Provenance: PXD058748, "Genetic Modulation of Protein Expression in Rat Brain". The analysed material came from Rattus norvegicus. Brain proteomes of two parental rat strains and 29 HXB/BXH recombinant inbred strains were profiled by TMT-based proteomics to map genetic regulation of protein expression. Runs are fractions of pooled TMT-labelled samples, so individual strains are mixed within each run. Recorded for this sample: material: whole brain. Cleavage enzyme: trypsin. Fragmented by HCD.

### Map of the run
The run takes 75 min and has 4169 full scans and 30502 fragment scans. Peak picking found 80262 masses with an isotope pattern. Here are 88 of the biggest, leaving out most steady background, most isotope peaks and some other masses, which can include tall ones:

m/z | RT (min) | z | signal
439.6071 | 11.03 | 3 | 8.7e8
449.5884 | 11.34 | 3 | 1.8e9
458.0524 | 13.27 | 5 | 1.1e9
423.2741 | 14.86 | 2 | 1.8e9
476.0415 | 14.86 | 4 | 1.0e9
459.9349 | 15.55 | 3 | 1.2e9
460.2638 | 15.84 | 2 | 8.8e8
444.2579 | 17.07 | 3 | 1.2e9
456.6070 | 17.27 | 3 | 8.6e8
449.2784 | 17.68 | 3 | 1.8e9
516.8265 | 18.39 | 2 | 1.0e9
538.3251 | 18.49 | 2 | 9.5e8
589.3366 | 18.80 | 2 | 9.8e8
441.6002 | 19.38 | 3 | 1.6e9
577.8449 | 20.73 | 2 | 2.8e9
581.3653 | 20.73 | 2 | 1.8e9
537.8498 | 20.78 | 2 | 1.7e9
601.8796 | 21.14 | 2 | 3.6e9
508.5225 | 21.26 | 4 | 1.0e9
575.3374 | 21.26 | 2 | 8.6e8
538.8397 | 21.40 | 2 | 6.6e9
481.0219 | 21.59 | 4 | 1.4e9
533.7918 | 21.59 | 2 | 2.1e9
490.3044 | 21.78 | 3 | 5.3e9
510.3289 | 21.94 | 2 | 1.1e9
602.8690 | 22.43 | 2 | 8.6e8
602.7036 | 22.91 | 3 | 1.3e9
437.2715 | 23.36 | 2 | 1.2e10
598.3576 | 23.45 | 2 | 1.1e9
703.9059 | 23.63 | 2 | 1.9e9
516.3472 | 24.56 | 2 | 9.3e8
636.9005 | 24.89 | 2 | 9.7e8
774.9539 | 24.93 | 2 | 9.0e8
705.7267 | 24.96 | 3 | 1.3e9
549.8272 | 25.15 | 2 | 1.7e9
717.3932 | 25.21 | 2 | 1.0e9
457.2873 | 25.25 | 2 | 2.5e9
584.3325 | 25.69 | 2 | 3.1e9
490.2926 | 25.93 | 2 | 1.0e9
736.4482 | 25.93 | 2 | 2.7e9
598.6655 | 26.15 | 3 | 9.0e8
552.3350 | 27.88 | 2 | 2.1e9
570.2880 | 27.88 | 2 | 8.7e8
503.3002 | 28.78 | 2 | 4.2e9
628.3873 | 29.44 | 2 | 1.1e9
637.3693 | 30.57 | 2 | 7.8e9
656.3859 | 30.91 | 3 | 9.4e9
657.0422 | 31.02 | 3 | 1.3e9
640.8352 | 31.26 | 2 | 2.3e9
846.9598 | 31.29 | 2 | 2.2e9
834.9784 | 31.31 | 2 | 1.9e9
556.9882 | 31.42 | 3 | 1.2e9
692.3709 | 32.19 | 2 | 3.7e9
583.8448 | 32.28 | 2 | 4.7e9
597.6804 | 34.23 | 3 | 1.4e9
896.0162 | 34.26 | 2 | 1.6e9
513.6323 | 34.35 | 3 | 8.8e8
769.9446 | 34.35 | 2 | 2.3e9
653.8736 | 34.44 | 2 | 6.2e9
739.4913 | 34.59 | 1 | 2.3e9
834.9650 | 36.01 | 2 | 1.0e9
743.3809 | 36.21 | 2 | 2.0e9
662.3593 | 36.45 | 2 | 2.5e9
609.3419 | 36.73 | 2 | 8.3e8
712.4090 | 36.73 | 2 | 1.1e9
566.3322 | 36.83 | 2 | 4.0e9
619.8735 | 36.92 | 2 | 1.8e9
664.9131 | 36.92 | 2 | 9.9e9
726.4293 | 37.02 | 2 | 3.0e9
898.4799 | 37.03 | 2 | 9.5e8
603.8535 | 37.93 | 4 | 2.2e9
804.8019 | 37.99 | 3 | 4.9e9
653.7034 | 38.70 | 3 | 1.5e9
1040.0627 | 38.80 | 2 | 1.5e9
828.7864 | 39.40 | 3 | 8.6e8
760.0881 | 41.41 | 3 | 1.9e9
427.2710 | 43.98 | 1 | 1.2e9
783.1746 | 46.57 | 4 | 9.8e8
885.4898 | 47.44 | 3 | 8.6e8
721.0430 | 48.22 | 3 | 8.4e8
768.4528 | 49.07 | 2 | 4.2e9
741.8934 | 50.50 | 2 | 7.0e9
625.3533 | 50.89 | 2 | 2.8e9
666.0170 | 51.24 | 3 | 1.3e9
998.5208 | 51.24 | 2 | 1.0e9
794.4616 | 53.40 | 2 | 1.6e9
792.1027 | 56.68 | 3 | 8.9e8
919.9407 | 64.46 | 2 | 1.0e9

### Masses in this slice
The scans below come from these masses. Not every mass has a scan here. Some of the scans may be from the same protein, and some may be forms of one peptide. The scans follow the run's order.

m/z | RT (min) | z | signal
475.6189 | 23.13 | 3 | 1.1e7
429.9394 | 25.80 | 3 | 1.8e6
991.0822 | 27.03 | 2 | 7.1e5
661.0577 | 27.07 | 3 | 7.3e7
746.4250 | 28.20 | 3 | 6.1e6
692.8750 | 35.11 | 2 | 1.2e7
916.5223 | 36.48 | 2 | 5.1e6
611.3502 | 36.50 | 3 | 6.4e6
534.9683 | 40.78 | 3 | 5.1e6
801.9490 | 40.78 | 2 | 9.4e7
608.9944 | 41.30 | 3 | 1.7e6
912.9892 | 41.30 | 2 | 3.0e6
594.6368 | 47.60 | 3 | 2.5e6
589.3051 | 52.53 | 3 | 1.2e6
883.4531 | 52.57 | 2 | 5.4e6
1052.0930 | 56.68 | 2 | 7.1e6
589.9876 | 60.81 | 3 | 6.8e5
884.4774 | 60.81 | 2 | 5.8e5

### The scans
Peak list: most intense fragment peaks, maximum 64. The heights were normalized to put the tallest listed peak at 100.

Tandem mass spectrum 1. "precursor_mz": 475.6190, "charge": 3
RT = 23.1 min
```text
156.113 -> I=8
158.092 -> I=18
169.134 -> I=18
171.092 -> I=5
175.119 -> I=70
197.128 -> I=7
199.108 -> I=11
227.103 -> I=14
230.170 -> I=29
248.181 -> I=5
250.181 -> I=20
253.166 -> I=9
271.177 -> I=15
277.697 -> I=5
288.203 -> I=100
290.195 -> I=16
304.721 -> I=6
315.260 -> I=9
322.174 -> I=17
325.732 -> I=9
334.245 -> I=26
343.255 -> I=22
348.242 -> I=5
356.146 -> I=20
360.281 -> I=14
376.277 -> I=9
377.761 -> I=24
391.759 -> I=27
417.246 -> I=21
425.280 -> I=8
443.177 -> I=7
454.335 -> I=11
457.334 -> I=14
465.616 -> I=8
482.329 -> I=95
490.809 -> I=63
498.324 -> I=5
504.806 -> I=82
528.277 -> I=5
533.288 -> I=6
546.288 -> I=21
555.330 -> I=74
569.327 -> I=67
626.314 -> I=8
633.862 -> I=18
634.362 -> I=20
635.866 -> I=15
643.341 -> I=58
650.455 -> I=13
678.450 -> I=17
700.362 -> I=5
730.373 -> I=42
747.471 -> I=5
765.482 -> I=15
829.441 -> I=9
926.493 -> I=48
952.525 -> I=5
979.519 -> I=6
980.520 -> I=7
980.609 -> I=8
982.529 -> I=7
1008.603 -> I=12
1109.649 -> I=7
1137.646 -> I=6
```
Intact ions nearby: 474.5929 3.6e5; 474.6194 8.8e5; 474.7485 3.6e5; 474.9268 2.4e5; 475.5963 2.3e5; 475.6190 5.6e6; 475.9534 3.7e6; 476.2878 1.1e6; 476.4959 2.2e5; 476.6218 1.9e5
Likeliest peptide: (+229.16)-LRPVSPEEIR (prob. 99%)
Source protein: Spire-type actin nucleation factor 1 (Spire1, A0A0G2JZR0)
Peak assignments:
175.119	y1
288.203	y2
417.246	y3
546.288	y4
643.341	y5
322.174	y5++
730.373	y6
829.441	y7
926.493	y8
343.255	b1
250.181	b2++
348.242	b4++
391.759	b5++
1008.603	b7
504.806	b7++
1137.646	b8
569.327	b8++
158.092	y1-NH3
271.177	y2-NH3
528.277	y4-H2O
626.314	y5-NH3
533.288	y9-NH3++
482.329	b2-NH3
290.195	b3-NH3++
678.450	b4-NH3
765.482	b5-NH3
315.260	a1
980.609	a7
1109.649	a8
169.134	PV-CO internal
197.128	PV internal
199.108	PE-CO internal
227.103	PE internal
356.146	PEE internal
443.177	SPEE internal
230.170	whole tag

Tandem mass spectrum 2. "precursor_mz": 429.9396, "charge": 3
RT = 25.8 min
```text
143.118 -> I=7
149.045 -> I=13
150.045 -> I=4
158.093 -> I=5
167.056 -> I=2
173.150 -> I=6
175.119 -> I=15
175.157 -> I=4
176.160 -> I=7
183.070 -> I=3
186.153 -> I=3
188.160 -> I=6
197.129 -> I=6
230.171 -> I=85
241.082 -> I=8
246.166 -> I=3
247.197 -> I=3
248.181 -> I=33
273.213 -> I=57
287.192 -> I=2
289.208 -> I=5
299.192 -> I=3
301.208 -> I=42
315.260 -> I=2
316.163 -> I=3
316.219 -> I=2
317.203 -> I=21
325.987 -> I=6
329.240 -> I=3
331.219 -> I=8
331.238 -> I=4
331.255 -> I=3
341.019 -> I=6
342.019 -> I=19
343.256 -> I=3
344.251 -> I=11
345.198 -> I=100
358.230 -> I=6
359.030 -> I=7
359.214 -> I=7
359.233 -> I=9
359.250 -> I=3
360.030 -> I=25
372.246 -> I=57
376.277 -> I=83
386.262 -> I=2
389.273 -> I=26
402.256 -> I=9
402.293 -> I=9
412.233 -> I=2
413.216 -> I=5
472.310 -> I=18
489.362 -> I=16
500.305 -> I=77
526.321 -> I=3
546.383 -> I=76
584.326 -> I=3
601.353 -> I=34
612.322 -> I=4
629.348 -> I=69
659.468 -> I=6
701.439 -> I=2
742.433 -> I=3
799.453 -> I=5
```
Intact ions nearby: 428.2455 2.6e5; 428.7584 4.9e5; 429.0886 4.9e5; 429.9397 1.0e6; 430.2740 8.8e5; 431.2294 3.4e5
Likeliest peptide: (+229.16)-AAQEIGIK(+229.16) (prob. 90%) or (+229.16)-AAQELGIK(+229.16) (prob. 5%)
Source protein: C-1-tetrahydrofolate synthase, cytoplasmic (Mthfd1, P27653) (or a close relative)
Peak assignments (first sequence):
376.277	y1
489.362	y2
546.383	y3
659.468	y4
301.208	b1
372.246	b2
500.305	b3
629.348	b4
742.433	b5
799.453	b6
359.250	y1-NH3
612.322	b4-NH3
273.213	a1
344.251	a2
472.310	a3
601.353	a4
230.171	whole tag

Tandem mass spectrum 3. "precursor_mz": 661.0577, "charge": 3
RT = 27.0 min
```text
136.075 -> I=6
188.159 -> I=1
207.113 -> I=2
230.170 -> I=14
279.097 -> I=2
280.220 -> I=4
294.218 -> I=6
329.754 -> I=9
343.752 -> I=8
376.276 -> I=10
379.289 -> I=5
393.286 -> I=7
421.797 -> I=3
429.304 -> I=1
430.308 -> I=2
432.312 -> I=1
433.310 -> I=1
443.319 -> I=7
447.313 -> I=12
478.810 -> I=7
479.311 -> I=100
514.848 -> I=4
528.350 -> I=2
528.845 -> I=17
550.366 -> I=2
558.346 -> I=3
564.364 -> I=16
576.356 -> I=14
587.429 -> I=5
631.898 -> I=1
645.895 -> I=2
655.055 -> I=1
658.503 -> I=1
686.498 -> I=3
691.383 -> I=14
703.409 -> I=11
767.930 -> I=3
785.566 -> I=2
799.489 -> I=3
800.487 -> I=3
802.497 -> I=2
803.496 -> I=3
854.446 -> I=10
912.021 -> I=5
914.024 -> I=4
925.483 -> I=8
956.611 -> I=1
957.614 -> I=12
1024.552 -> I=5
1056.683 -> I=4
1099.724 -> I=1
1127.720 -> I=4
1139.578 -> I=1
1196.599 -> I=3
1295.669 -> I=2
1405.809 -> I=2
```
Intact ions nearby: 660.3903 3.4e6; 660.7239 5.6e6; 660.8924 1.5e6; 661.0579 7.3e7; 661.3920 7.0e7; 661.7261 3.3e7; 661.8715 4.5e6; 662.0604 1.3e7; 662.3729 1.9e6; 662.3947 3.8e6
Likeliest peptide: (+229.16)-K(+229.16)VVGDVAYDEAK(+229.16) (prob. 99%)
Source protein: C-1-tetrahydrofolate synthase, cytoplasmic (Mthfd1, P27653)
Peak assignments:
376.276	y1
447.313	y2
576.356	y3
691.383	y4
854.446	y5
925.483	y6
1024.552	y7
1139.578	y8
1196.599	y9
1295.669	y10
587.429	b1
294.218	b1++
686.498	b2
343.752	b2++
785.566	b3
393.286	b3++
421.797	b4++
957.614	b5
479.311	b5++
1056.683	b6
528.845	b6++
1127.720	b7
564.364	b7++
645.895	b8++
1405.809	b9
703.409	b9++
767.930	b10++
429.304	y2-H2O
558.346	y3-H2O
658.503	a2
1099.724	a7
655.055	parent-H2O+++
279.097	YD internal
136.075	imm(Y)
230.170	whole tag

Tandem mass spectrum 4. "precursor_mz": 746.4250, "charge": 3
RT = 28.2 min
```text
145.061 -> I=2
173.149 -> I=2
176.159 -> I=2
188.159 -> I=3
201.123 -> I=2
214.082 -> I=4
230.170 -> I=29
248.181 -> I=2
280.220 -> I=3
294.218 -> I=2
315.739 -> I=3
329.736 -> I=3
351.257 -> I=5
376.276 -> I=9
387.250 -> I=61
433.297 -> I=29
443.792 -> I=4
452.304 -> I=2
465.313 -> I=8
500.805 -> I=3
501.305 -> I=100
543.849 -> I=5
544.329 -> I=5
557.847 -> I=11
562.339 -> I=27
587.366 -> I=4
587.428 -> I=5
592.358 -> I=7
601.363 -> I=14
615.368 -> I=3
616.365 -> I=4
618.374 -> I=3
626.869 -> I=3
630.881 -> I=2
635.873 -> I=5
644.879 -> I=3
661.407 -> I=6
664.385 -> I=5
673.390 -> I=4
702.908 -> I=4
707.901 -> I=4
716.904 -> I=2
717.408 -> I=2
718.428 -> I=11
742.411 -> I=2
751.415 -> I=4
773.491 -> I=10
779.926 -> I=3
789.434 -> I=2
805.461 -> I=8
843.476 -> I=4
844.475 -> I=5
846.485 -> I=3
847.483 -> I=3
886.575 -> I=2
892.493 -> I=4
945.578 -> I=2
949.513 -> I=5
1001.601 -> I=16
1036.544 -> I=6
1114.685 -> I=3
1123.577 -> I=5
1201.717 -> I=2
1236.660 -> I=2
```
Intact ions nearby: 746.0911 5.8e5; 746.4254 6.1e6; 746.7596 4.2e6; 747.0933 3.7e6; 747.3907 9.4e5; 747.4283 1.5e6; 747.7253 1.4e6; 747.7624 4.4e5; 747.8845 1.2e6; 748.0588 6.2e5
Likeliest peptide: (+229.16)-K(+229.16)ADIDLSSGSSGVEGK(+229.16) (prob. 99%)
Source protein: ubiquitinyl hydrolase 1 (Otud4, A0ABK0LA32)
Peak assignments:
376.276	y1
433.297	y2
562.339	y3
661.407	y4
718.428	y5
805.461	y6
892.493	y7
949.513	y8
1036.544	y9
1123.577	y10
1236.660	y11
587.428	b1
294.218	b1++
329.736	b2++
773.491	b3
387.250	b3++
886.575	b4
443.792	b4++
1001.601	b5
501.305	b5++
1114.685	b6
557.847	b6++
1201.717	b7
601.363	b7++
644.879	b8++
673.390	b9++
716.904	b10++
544.329	y3-H2O
592.358	b7-H2O++
635.873	b8-H2O++
664.385	b9-H2O++
707.901	b10-H2O++
751.415	b11-H2O++
779.926	b12-H2O++
145.061	SG internal
201.123	LS internal
230.170	whole tag
717.408	b10++ iso1

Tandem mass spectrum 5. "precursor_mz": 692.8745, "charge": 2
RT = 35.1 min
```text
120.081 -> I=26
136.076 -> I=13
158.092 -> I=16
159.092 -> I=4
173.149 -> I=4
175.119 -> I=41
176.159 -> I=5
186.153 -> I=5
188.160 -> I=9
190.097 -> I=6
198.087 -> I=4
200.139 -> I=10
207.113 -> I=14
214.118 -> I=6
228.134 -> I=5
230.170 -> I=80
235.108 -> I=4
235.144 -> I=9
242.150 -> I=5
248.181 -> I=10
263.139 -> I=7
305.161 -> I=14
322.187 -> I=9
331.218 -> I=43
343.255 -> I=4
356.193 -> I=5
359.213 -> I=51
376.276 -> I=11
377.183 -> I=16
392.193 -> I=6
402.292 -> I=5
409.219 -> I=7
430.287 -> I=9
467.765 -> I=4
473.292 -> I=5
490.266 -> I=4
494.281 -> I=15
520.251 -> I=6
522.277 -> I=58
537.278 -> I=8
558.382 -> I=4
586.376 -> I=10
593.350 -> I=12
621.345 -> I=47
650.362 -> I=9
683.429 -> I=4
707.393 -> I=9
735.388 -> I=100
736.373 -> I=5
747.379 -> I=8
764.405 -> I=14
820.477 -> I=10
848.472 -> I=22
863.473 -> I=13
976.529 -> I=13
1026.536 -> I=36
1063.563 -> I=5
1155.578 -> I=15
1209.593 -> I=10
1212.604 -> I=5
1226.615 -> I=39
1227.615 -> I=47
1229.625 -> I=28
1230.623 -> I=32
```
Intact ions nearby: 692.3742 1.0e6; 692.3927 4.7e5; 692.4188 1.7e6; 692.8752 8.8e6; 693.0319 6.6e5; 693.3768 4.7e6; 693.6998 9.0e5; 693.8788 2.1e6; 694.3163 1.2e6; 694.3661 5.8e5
Likeliest peptide: (+229.16)-EYVNIQSFR (prob. 99%)
Source protein: Inositol polyphosphate 5-phosphatase OCRL (Ocrl, D3ZGS3)
Peak assignments:
175.119	y1
322.187	y2
409.219	y3
537.278	y4
650.362	y5
764.405	y6
863.473	y7
1026.536	y8
359.213	b1
522.277	b2
621.345	b3
735.388	b4
848.472	b5
976.529	b6
1063.563	b7
158.092	y1-NH3
305.161	y2-NH3
392.193	y3-NH3
520.251	y4-NH3
747.379	y6-NH3
331.218	a1
494.281	a2
593.350	a3
707.393	a4
820.477	a5
200.139	NI-CO internal
207.113	SF-CO internal
214.118	VN internal
228.134	NI internal
235.108	SF internal
235.144	YV-CO internal
242.150	IQ internal
263.139	YV internal
356.193	NIQ internal
377.183	YVN internal
490.266	YVNI internal
120.081	imm(F)
136.076	imm(Y)
230.170	whole tag

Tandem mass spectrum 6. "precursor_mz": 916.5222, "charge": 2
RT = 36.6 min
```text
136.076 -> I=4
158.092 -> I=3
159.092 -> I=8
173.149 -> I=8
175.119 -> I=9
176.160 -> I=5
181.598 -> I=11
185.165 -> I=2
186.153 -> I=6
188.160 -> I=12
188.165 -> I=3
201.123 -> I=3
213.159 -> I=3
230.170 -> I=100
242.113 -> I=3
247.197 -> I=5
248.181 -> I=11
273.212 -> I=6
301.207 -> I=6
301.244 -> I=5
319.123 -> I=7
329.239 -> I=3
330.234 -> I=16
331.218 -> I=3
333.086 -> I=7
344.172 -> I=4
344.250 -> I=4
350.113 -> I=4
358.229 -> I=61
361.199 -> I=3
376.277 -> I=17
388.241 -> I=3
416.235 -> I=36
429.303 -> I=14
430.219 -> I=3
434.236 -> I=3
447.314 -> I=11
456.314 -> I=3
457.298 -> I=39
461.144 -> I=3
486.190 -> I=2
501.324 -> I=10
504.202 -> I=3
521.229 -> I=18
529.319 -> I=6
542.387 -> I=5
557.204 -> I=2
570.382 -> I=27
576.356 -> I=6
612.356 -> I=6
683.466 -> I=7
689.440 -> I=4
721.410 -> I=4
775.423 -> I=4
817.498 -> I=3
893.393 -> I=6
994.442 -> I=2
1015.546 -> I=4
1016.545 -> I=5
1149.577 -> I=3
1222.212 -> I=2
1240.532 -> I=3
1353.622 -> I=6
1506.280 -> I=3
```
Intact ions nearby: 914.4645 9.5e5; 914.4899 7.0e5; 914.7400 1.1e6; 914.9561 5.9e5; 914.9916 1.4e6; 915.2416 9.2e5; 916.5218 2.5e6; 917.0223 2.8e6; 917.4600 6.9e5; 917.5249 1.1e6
Likeliest peptide: (+229.16)-QVLIC(+57.02)GDQLEAK(+229.16) (prob. 99%)
Source protein: Metalloreductase STEAP3 (Steap3, Q5RKL5)
Peak assignments:
376.277	y1
447.314	y2
576.356	y3
689.440	y4
817.498	y5
1149.577	y8
358.229	b1
457.298	b2
570.382	b3
683.466	b4
1015.546	b7
330.234	a1
429.303	a2
542.387	a3
333.086	C(+57.02)GD internal
461.144	C(+57.02)GDQ internal
230.170	whole tag

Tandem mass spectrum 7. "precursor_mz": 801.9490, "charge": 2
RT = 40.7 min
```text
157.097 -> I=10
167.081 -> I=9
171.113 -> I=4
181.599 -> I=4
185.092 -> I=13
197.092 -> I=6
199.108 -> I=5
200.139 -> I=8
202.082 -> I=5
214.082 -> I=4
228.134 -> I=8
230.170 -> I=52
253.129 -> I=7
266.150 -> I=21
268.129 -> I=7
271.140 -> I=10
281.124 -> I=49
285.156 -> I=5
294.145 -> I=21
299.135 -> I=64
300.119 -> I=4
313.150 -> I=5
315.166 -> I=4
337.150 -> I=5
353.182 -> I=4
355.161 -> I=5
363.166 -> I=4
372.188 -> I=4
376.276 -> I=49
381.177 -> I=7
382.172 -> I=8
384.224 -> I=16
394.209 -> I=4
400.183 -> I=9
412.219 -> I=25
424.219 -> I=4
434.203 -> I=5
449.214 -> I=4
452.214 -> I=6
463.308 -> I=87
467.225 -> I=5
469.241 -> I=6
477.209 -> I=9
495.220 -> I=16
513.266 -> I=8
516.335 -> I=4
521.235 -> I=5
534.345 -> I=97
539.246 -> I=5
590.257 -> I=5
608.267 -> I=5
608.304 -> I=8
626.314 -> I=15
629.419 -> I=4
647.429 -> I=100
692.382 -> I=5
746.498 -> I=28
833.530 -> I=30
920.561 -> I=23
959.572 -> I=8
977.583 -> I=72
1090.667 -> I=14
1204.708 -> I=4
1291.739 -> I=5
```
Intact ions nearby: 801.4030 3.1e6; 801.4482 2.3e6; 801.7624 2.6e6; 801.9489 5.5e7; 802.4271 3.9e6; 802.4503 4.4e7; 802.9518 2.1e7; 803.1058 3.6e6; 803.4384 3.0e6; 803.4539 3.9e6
Likeliest peptide: (+42.01)-ATPSNLGSSVLASK(+229.16) (prob. 99%)
Source protein: Phosphatidylinositol 5-phosphate 4-kinase type-2 alpha (Pip4k2a, Q9R0I8)
Peak assignments:
376.276	y1
463.308	y2
534.345	y3
647.429	y4
746.498	y5
833.530	y6
920.561	y7
977.583	y8
1090.667	y9
1204.708	y10
1291.739	y11
626.314	b6
516.335	y3-H2O
629.419	y4-H2O
959.572	y8-H2O
197.092	b2-H2O
294.145	b3-H2O
381.177	b4-H2O
495.220	b5-H2O
608.304	b6-H2O
157.097	PS-CO internal
167.081	PS-H2O internal
171.113	LG internal
185.092	PS internal
199.108	TP internal
200.139	NL-CO internal
202.082	SN internal
228.134	NL internal
281.124	PSN-H2O internal
285.156	NLG internal
299.135	PSN internal
315.166	SNL internal
372.188	SNLG internal
400.183	TPSN internal
412.219	PSNL internal
469.241	PSNLG internal
230.170	whole tag

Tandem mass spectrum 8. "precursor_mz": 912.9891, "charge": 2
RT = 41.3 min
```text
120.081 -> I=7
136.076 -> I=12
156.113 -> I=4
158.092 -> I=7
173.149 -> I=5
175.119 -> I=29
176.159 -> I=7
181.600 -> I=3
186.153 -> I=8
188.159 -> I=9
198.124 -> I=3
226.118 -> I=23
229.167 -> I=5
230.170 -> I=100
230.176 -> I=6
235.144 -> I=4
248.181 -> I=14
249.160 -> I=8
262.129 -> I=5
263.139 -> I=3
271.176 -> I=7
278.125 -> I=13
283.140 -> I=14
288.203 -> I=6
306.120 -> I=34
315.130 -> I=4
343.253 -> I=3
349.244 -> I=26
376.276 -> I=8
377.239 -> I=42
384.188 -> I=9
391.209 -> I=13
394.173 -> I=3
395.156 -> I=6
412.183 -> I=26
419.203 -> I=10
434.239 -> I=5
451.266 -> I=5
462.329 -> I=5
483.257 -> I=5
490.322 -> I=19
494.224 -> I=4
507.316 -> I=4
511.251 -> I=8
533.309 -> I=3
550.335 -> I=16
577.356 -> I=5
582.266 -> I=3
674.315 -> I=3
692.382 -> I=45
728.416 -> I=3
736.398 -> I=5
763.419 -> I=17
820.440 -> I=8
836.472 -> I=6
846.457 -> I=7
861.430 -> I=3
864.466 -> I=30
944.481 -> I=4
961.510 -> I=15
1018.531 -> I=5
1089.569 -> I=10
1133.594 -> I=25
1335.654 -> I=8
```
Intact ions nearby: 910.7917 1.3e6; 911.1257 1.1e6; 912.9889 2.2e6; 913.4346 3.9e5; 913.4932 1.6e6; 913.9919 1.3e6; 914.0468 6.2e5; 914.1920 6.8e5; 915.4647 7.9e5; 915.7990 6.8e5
Likeliest peptide: (+229.16)-FISDATPQGEVYLR (prob. 99%)
Source protein: TBC1 domain family member 7 (Tbc1d7, A0ABK0M1L8)
Peak assignments:
175.119	y1
288.203	y2
451.266	y3
550.335	y4
736.398	y6
1133.594	y10
1335.654	y12
377.239	b1
490.322	b2
577.356	b3
692.382	b4
763.419	b5
864.466	b6
961.510	b7
1089.569	b8
158.092	y1-NH3
271.176	y2-NH3
434.239	y3-NH3
533.309	y4-NH3
944.481	y8-NH3
846.457	b6-H2O
349.244	a1
462.329	a2
836.472	a6
198.124	PQ-CO internal
226.118	PQ internal
235.144	VY-CO internal
263.139	VY internal
283.140	PQG internal
315.130	QGE internal
384.188	TPQG internal
412.183	PQGE internal
511.251	PQGEV internal
674.315	PQGEVY internal
120.081	imm(F)
136.076	imm(Y)
230.170	whole tag

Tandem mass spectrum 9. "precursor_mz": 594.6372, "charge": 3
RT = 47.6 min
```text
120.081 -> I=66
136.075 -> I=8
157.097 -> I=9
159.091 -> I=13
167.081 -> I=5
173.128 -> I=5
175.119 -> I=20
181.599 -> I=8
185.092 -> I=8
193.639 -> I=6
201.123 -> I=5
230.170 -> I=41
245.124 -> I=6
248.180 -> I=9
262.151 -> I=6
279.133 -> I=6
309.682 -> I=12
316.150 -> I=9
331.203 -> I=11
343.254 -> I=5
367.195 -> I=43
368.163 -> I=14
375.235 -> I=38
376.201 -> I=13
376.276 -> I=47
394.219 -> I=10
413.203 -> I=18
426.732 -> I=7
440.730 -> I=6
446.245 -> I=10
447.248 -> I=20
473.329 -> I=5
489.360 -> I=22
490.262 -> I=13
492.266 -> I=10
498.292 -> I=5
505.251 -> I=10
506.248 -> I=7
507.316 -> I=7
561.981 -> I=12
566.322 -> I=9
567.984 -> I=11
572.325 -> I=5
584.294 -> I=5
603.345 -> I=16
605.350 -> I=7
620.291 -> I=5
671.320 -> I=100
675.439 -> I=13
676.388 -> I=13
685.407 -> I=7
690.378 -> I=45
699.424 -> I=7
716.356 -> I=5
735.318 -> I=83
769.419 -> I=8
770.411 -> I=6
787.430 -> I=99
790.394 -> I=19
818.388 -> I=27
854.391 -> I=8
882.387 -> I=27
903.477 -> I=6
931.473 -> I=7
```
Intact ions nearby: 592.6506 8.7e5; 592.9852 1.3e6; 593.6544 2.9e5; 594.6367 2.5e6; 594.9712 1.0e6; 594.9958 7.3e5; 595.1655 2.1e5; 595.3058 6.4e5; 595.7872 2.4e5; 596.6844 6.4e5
Likeliest peptide: (+229.16)-M(+15.99)ENDFLPSLDLSR (prob. 99%)
Source protein: Inositol polyphosphate 5-phosphatase OCRL (Ocrl, D3ZGS3)
Peak assignments:
175.119	y1
262.151	y2
375.235	y3
490.262	y4
603.345	y5
690.378	y6
787.430	y7
394.219	y7++
506.248	b2
620.291	b3
735.318	b4
882.387	b5
245.124	y2-NH3
769.419	y7-H2O
770.411	y7-NH3
671.320	b4-CH4SO
818.388	b5-CH4SO
931.473	b6-CH4SO
854.391	a5
157.097	PS-CO internal
167.081	PS-H2O internal
173.128	SL-CO internal
185.092	PS internal
201.123	SL internal
316.150	SLD internal
413.203	PSLD internal
120.081	imm(F)
230.170	whole tag

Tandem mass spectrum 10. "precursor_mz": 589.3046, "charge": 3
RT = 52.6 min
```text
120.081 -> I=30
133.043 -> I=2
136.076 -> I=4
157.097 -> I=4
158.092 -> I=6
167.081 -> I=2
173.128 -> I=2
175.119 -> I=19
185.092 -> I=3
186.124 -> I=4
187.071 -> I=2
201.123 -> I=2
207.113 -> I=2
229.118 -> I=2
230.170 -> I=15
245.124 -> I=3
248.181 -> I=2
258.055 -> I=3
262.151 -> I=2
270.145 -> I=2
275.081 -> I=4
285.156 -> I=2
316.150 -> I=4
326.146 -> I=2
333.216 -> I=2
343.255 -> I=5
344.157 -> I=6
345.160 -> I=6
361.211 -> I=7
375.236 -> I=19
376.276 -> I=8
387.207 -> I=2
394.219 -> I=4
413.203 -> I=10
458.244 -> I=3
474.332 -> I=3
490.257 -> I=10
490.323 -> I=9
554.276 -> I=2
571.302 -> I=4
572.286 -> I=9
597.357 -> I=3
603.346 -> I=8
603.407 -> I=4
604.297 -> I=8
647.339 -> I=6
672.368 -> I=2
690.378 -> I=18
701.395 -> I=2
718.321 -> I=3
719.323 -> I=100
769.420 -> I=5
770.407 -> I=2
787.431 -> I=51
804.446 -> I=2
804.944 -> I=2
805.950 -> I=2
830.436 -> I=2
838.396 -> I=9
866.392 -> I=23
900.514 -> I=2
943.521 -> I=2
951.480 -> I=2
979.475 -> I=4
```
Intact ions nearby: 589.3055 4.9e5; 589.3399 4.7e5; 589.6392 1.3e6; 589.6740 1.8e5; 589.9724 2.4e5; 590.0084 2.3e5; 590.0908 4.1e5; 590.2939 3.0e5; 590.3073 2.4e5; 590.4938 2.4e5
Against scan 9, the neutral mass is about 16.00 Da lighter. Shared peaks include that scan's y1, y2, y3, y5, y6, y7 and y7++. Shifted by that mass: that scan's b2 to 490.257, b3 to 604.297, b4 to 719.323, b5 to 866.392.
Likeliest peptide: (+229.16)-MENDFLPSLDLSR (prob. 99%)
Source protein: Inositol polyphosphate 5-phosphatase OCRL (Ocrl, D3ZGS3)
Peak assignments:
175.119	y1
262.151	y2
375.236	y3
603.346	y5
690.378	y6
787.431	y7
394.219	y7++
900.514	y8
361.211	b1
490.257	b2
604.297	b3
719.323	b4
866.392	b5
979.475	b6
158.092	y1-NH3
245.124	y2-NH3
672.368	y6-H2O
769.420	y7-H2O
770.407	y7-NH3
333.216	a1
838.396	a5
951.480	a6
157.097	PS-CO internal
167.081	PS-H2O internal
173.128	SL-CO internal
185.092	PS internal
201.123	SL internal
229.118	LD internal
316.150	SLD internal
413.203	PSLD internal
120.081	imm(F)
230.170	whole tag

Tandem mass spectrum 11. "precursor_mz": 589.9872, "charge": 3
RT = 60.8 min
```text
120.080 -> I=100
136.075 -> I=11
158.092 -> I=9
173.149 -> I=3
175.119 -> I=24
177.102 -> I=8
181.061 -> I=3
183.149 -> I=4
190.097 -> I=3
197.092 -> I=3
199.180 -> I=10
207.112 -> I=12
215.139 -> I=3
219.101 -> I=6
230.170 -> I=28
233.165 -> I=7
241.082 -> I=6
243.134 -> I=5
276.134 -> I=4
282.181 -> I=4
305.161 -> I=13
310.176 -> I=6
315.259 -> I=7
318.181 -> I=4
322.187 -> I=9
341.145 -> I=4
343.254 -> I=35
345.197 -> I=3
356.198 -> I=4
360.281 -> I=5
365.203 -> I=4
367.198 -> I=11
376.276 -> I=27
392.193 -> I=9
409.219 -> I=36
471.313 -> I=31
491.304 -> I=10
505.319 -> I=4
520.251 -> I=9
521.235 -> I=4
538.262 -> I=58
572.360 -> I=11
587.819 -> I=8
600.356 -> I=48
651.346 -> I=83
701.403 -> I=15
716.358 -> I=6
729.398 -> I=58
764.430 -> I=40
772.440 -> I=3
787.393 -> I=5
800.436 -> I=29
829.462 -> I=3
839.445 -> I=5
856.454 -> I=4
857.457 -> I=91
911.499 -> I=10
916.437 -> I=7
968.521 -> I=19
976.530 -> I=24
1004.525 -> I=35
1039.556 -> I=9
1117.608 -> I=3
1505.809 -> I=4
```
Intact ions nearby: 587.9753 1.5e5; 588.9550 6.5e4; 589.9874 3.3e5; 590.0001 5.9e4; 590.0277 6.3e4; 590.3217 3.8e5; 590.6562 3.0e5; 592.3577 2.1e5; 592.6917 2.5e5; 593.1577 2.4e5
Likeliest peptide: (+229.16)-IQEEAGFLIESFR (prob. 99%)
Source protein: Cytochrome P450 2A3 (Cyp2a3, P20812)
Peak assignments:
175.119	y1
322.187	y2
409.219	y3
538.262	y4
651.346	y5
764.430	y6
911.499	y7
968.521	y8
1039.556	y9
343.254	b1
471.313	b2
600.356	b3
729.398	b4
800.436	b5
857.457	b6
1004.525	b7
1117.608	b8
158.092	y1-NH3
305.161	y2-NH3
392.193	y3-NH3
520.251	y4-H2O
521.235	y4-NH3
839.445	b6-H2O
315.259	a1
572.360	a3
701.403	a4
772.440	a5
829.462	a6
976.530	a7
215.139	IE-CO internal
243.134	IE internal
276.134	AGF internal
318.181	GFL internal
120.080	imm(F)
230.170	whole tag

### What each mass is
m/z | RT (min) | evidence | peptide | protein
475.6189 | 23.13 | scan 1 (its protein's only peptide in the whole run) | (+229.16)-LRPVSPEEIR | Spire1 (rests on one peptide)
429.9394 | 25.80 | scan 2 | (+229.16)-AAQEIGIK(+229.16) | Mthfd1 (or a close relative)
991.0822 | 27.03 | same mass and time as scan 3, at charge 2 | (+229.16)-K(+229.16)VVGDVAYDEAK(+229.16) | Mthfd1
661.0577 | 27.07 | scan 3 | (+229.16)-K(+229.16)VVGDVAYDEAK(+229.16) | Mthfd1
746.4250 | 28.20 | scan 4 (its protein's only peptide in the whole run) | (+229.16)-K(+229.16)ADIDLSSGSSGVEGK(+229.16) | Otud4 (rests on one peptide)
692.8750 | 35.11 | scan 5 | (+229.16)-EYVNIQSFR | Ocrl
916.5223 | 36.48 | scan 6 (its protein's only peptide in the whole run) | (+229.16)-QVLIC(+57.02)GDQLEAK(+229.16) | Steap3 (rests on one peptide)
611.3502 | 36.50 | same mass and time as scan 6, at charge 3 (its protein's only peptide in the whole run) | (+229.16)-QVLIC(+57.02)GDQLEAK(+229.16) | Steap3 (rests on one peptide)
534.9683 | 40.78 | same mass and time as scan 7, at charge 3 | (+42.01)-ATPSNLGSSVLASK(+229.16) | Pip4k2a
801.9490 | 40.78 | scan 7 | (+42.01)-ATPSNLGSSVLASK(+229.16) | Pip4k2a
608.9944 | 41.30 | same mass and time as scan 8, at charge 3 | (+229.16)-FISDATPQGEVYLR | Tbc1d7
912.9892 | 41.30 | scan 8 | (+229.16)-FISDATPQGEVYLR | Tbc1d7
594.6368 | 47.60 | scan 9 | (+229.16)-M(+15.99)ENDFLPSLDLSR | Ocrl
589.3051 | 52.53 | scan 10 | (+229.16)-MENDFLPSLDLSR | Ocrl
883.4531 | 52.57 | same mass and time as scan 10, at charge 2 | (+229.16)-MENDFLPSLDLSR | Ocrl
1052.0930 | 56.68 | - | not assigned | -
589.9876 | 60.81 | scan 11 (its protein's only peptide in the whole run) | (+229.16)-IQEEAGFLIESFR | Cyp2a3 (rests on one peptide)
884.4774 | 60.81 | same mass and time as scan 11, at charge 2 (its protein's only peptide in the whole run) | (+229.16)-IQEEAGFLIESFR | Cyp2a3 (rests on one peptide)

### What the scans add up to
- Scans 2 and 3: 2 peptides of C-1-tetrahydrofolate synthase, cytoplasmic (Mthfd1, P27653). These scans cover residues 59-66 and 251-262 of its 935 residues. 1 of the peptides could also come from a close relative.
- Scans 5, 9 and 10: 2 peptides of Inositol polyphosphate 5-phosphatase OCRL (Ocrl, D3ZGS3). These scans cover residues 234-242 and 558-570 of its 902 residues.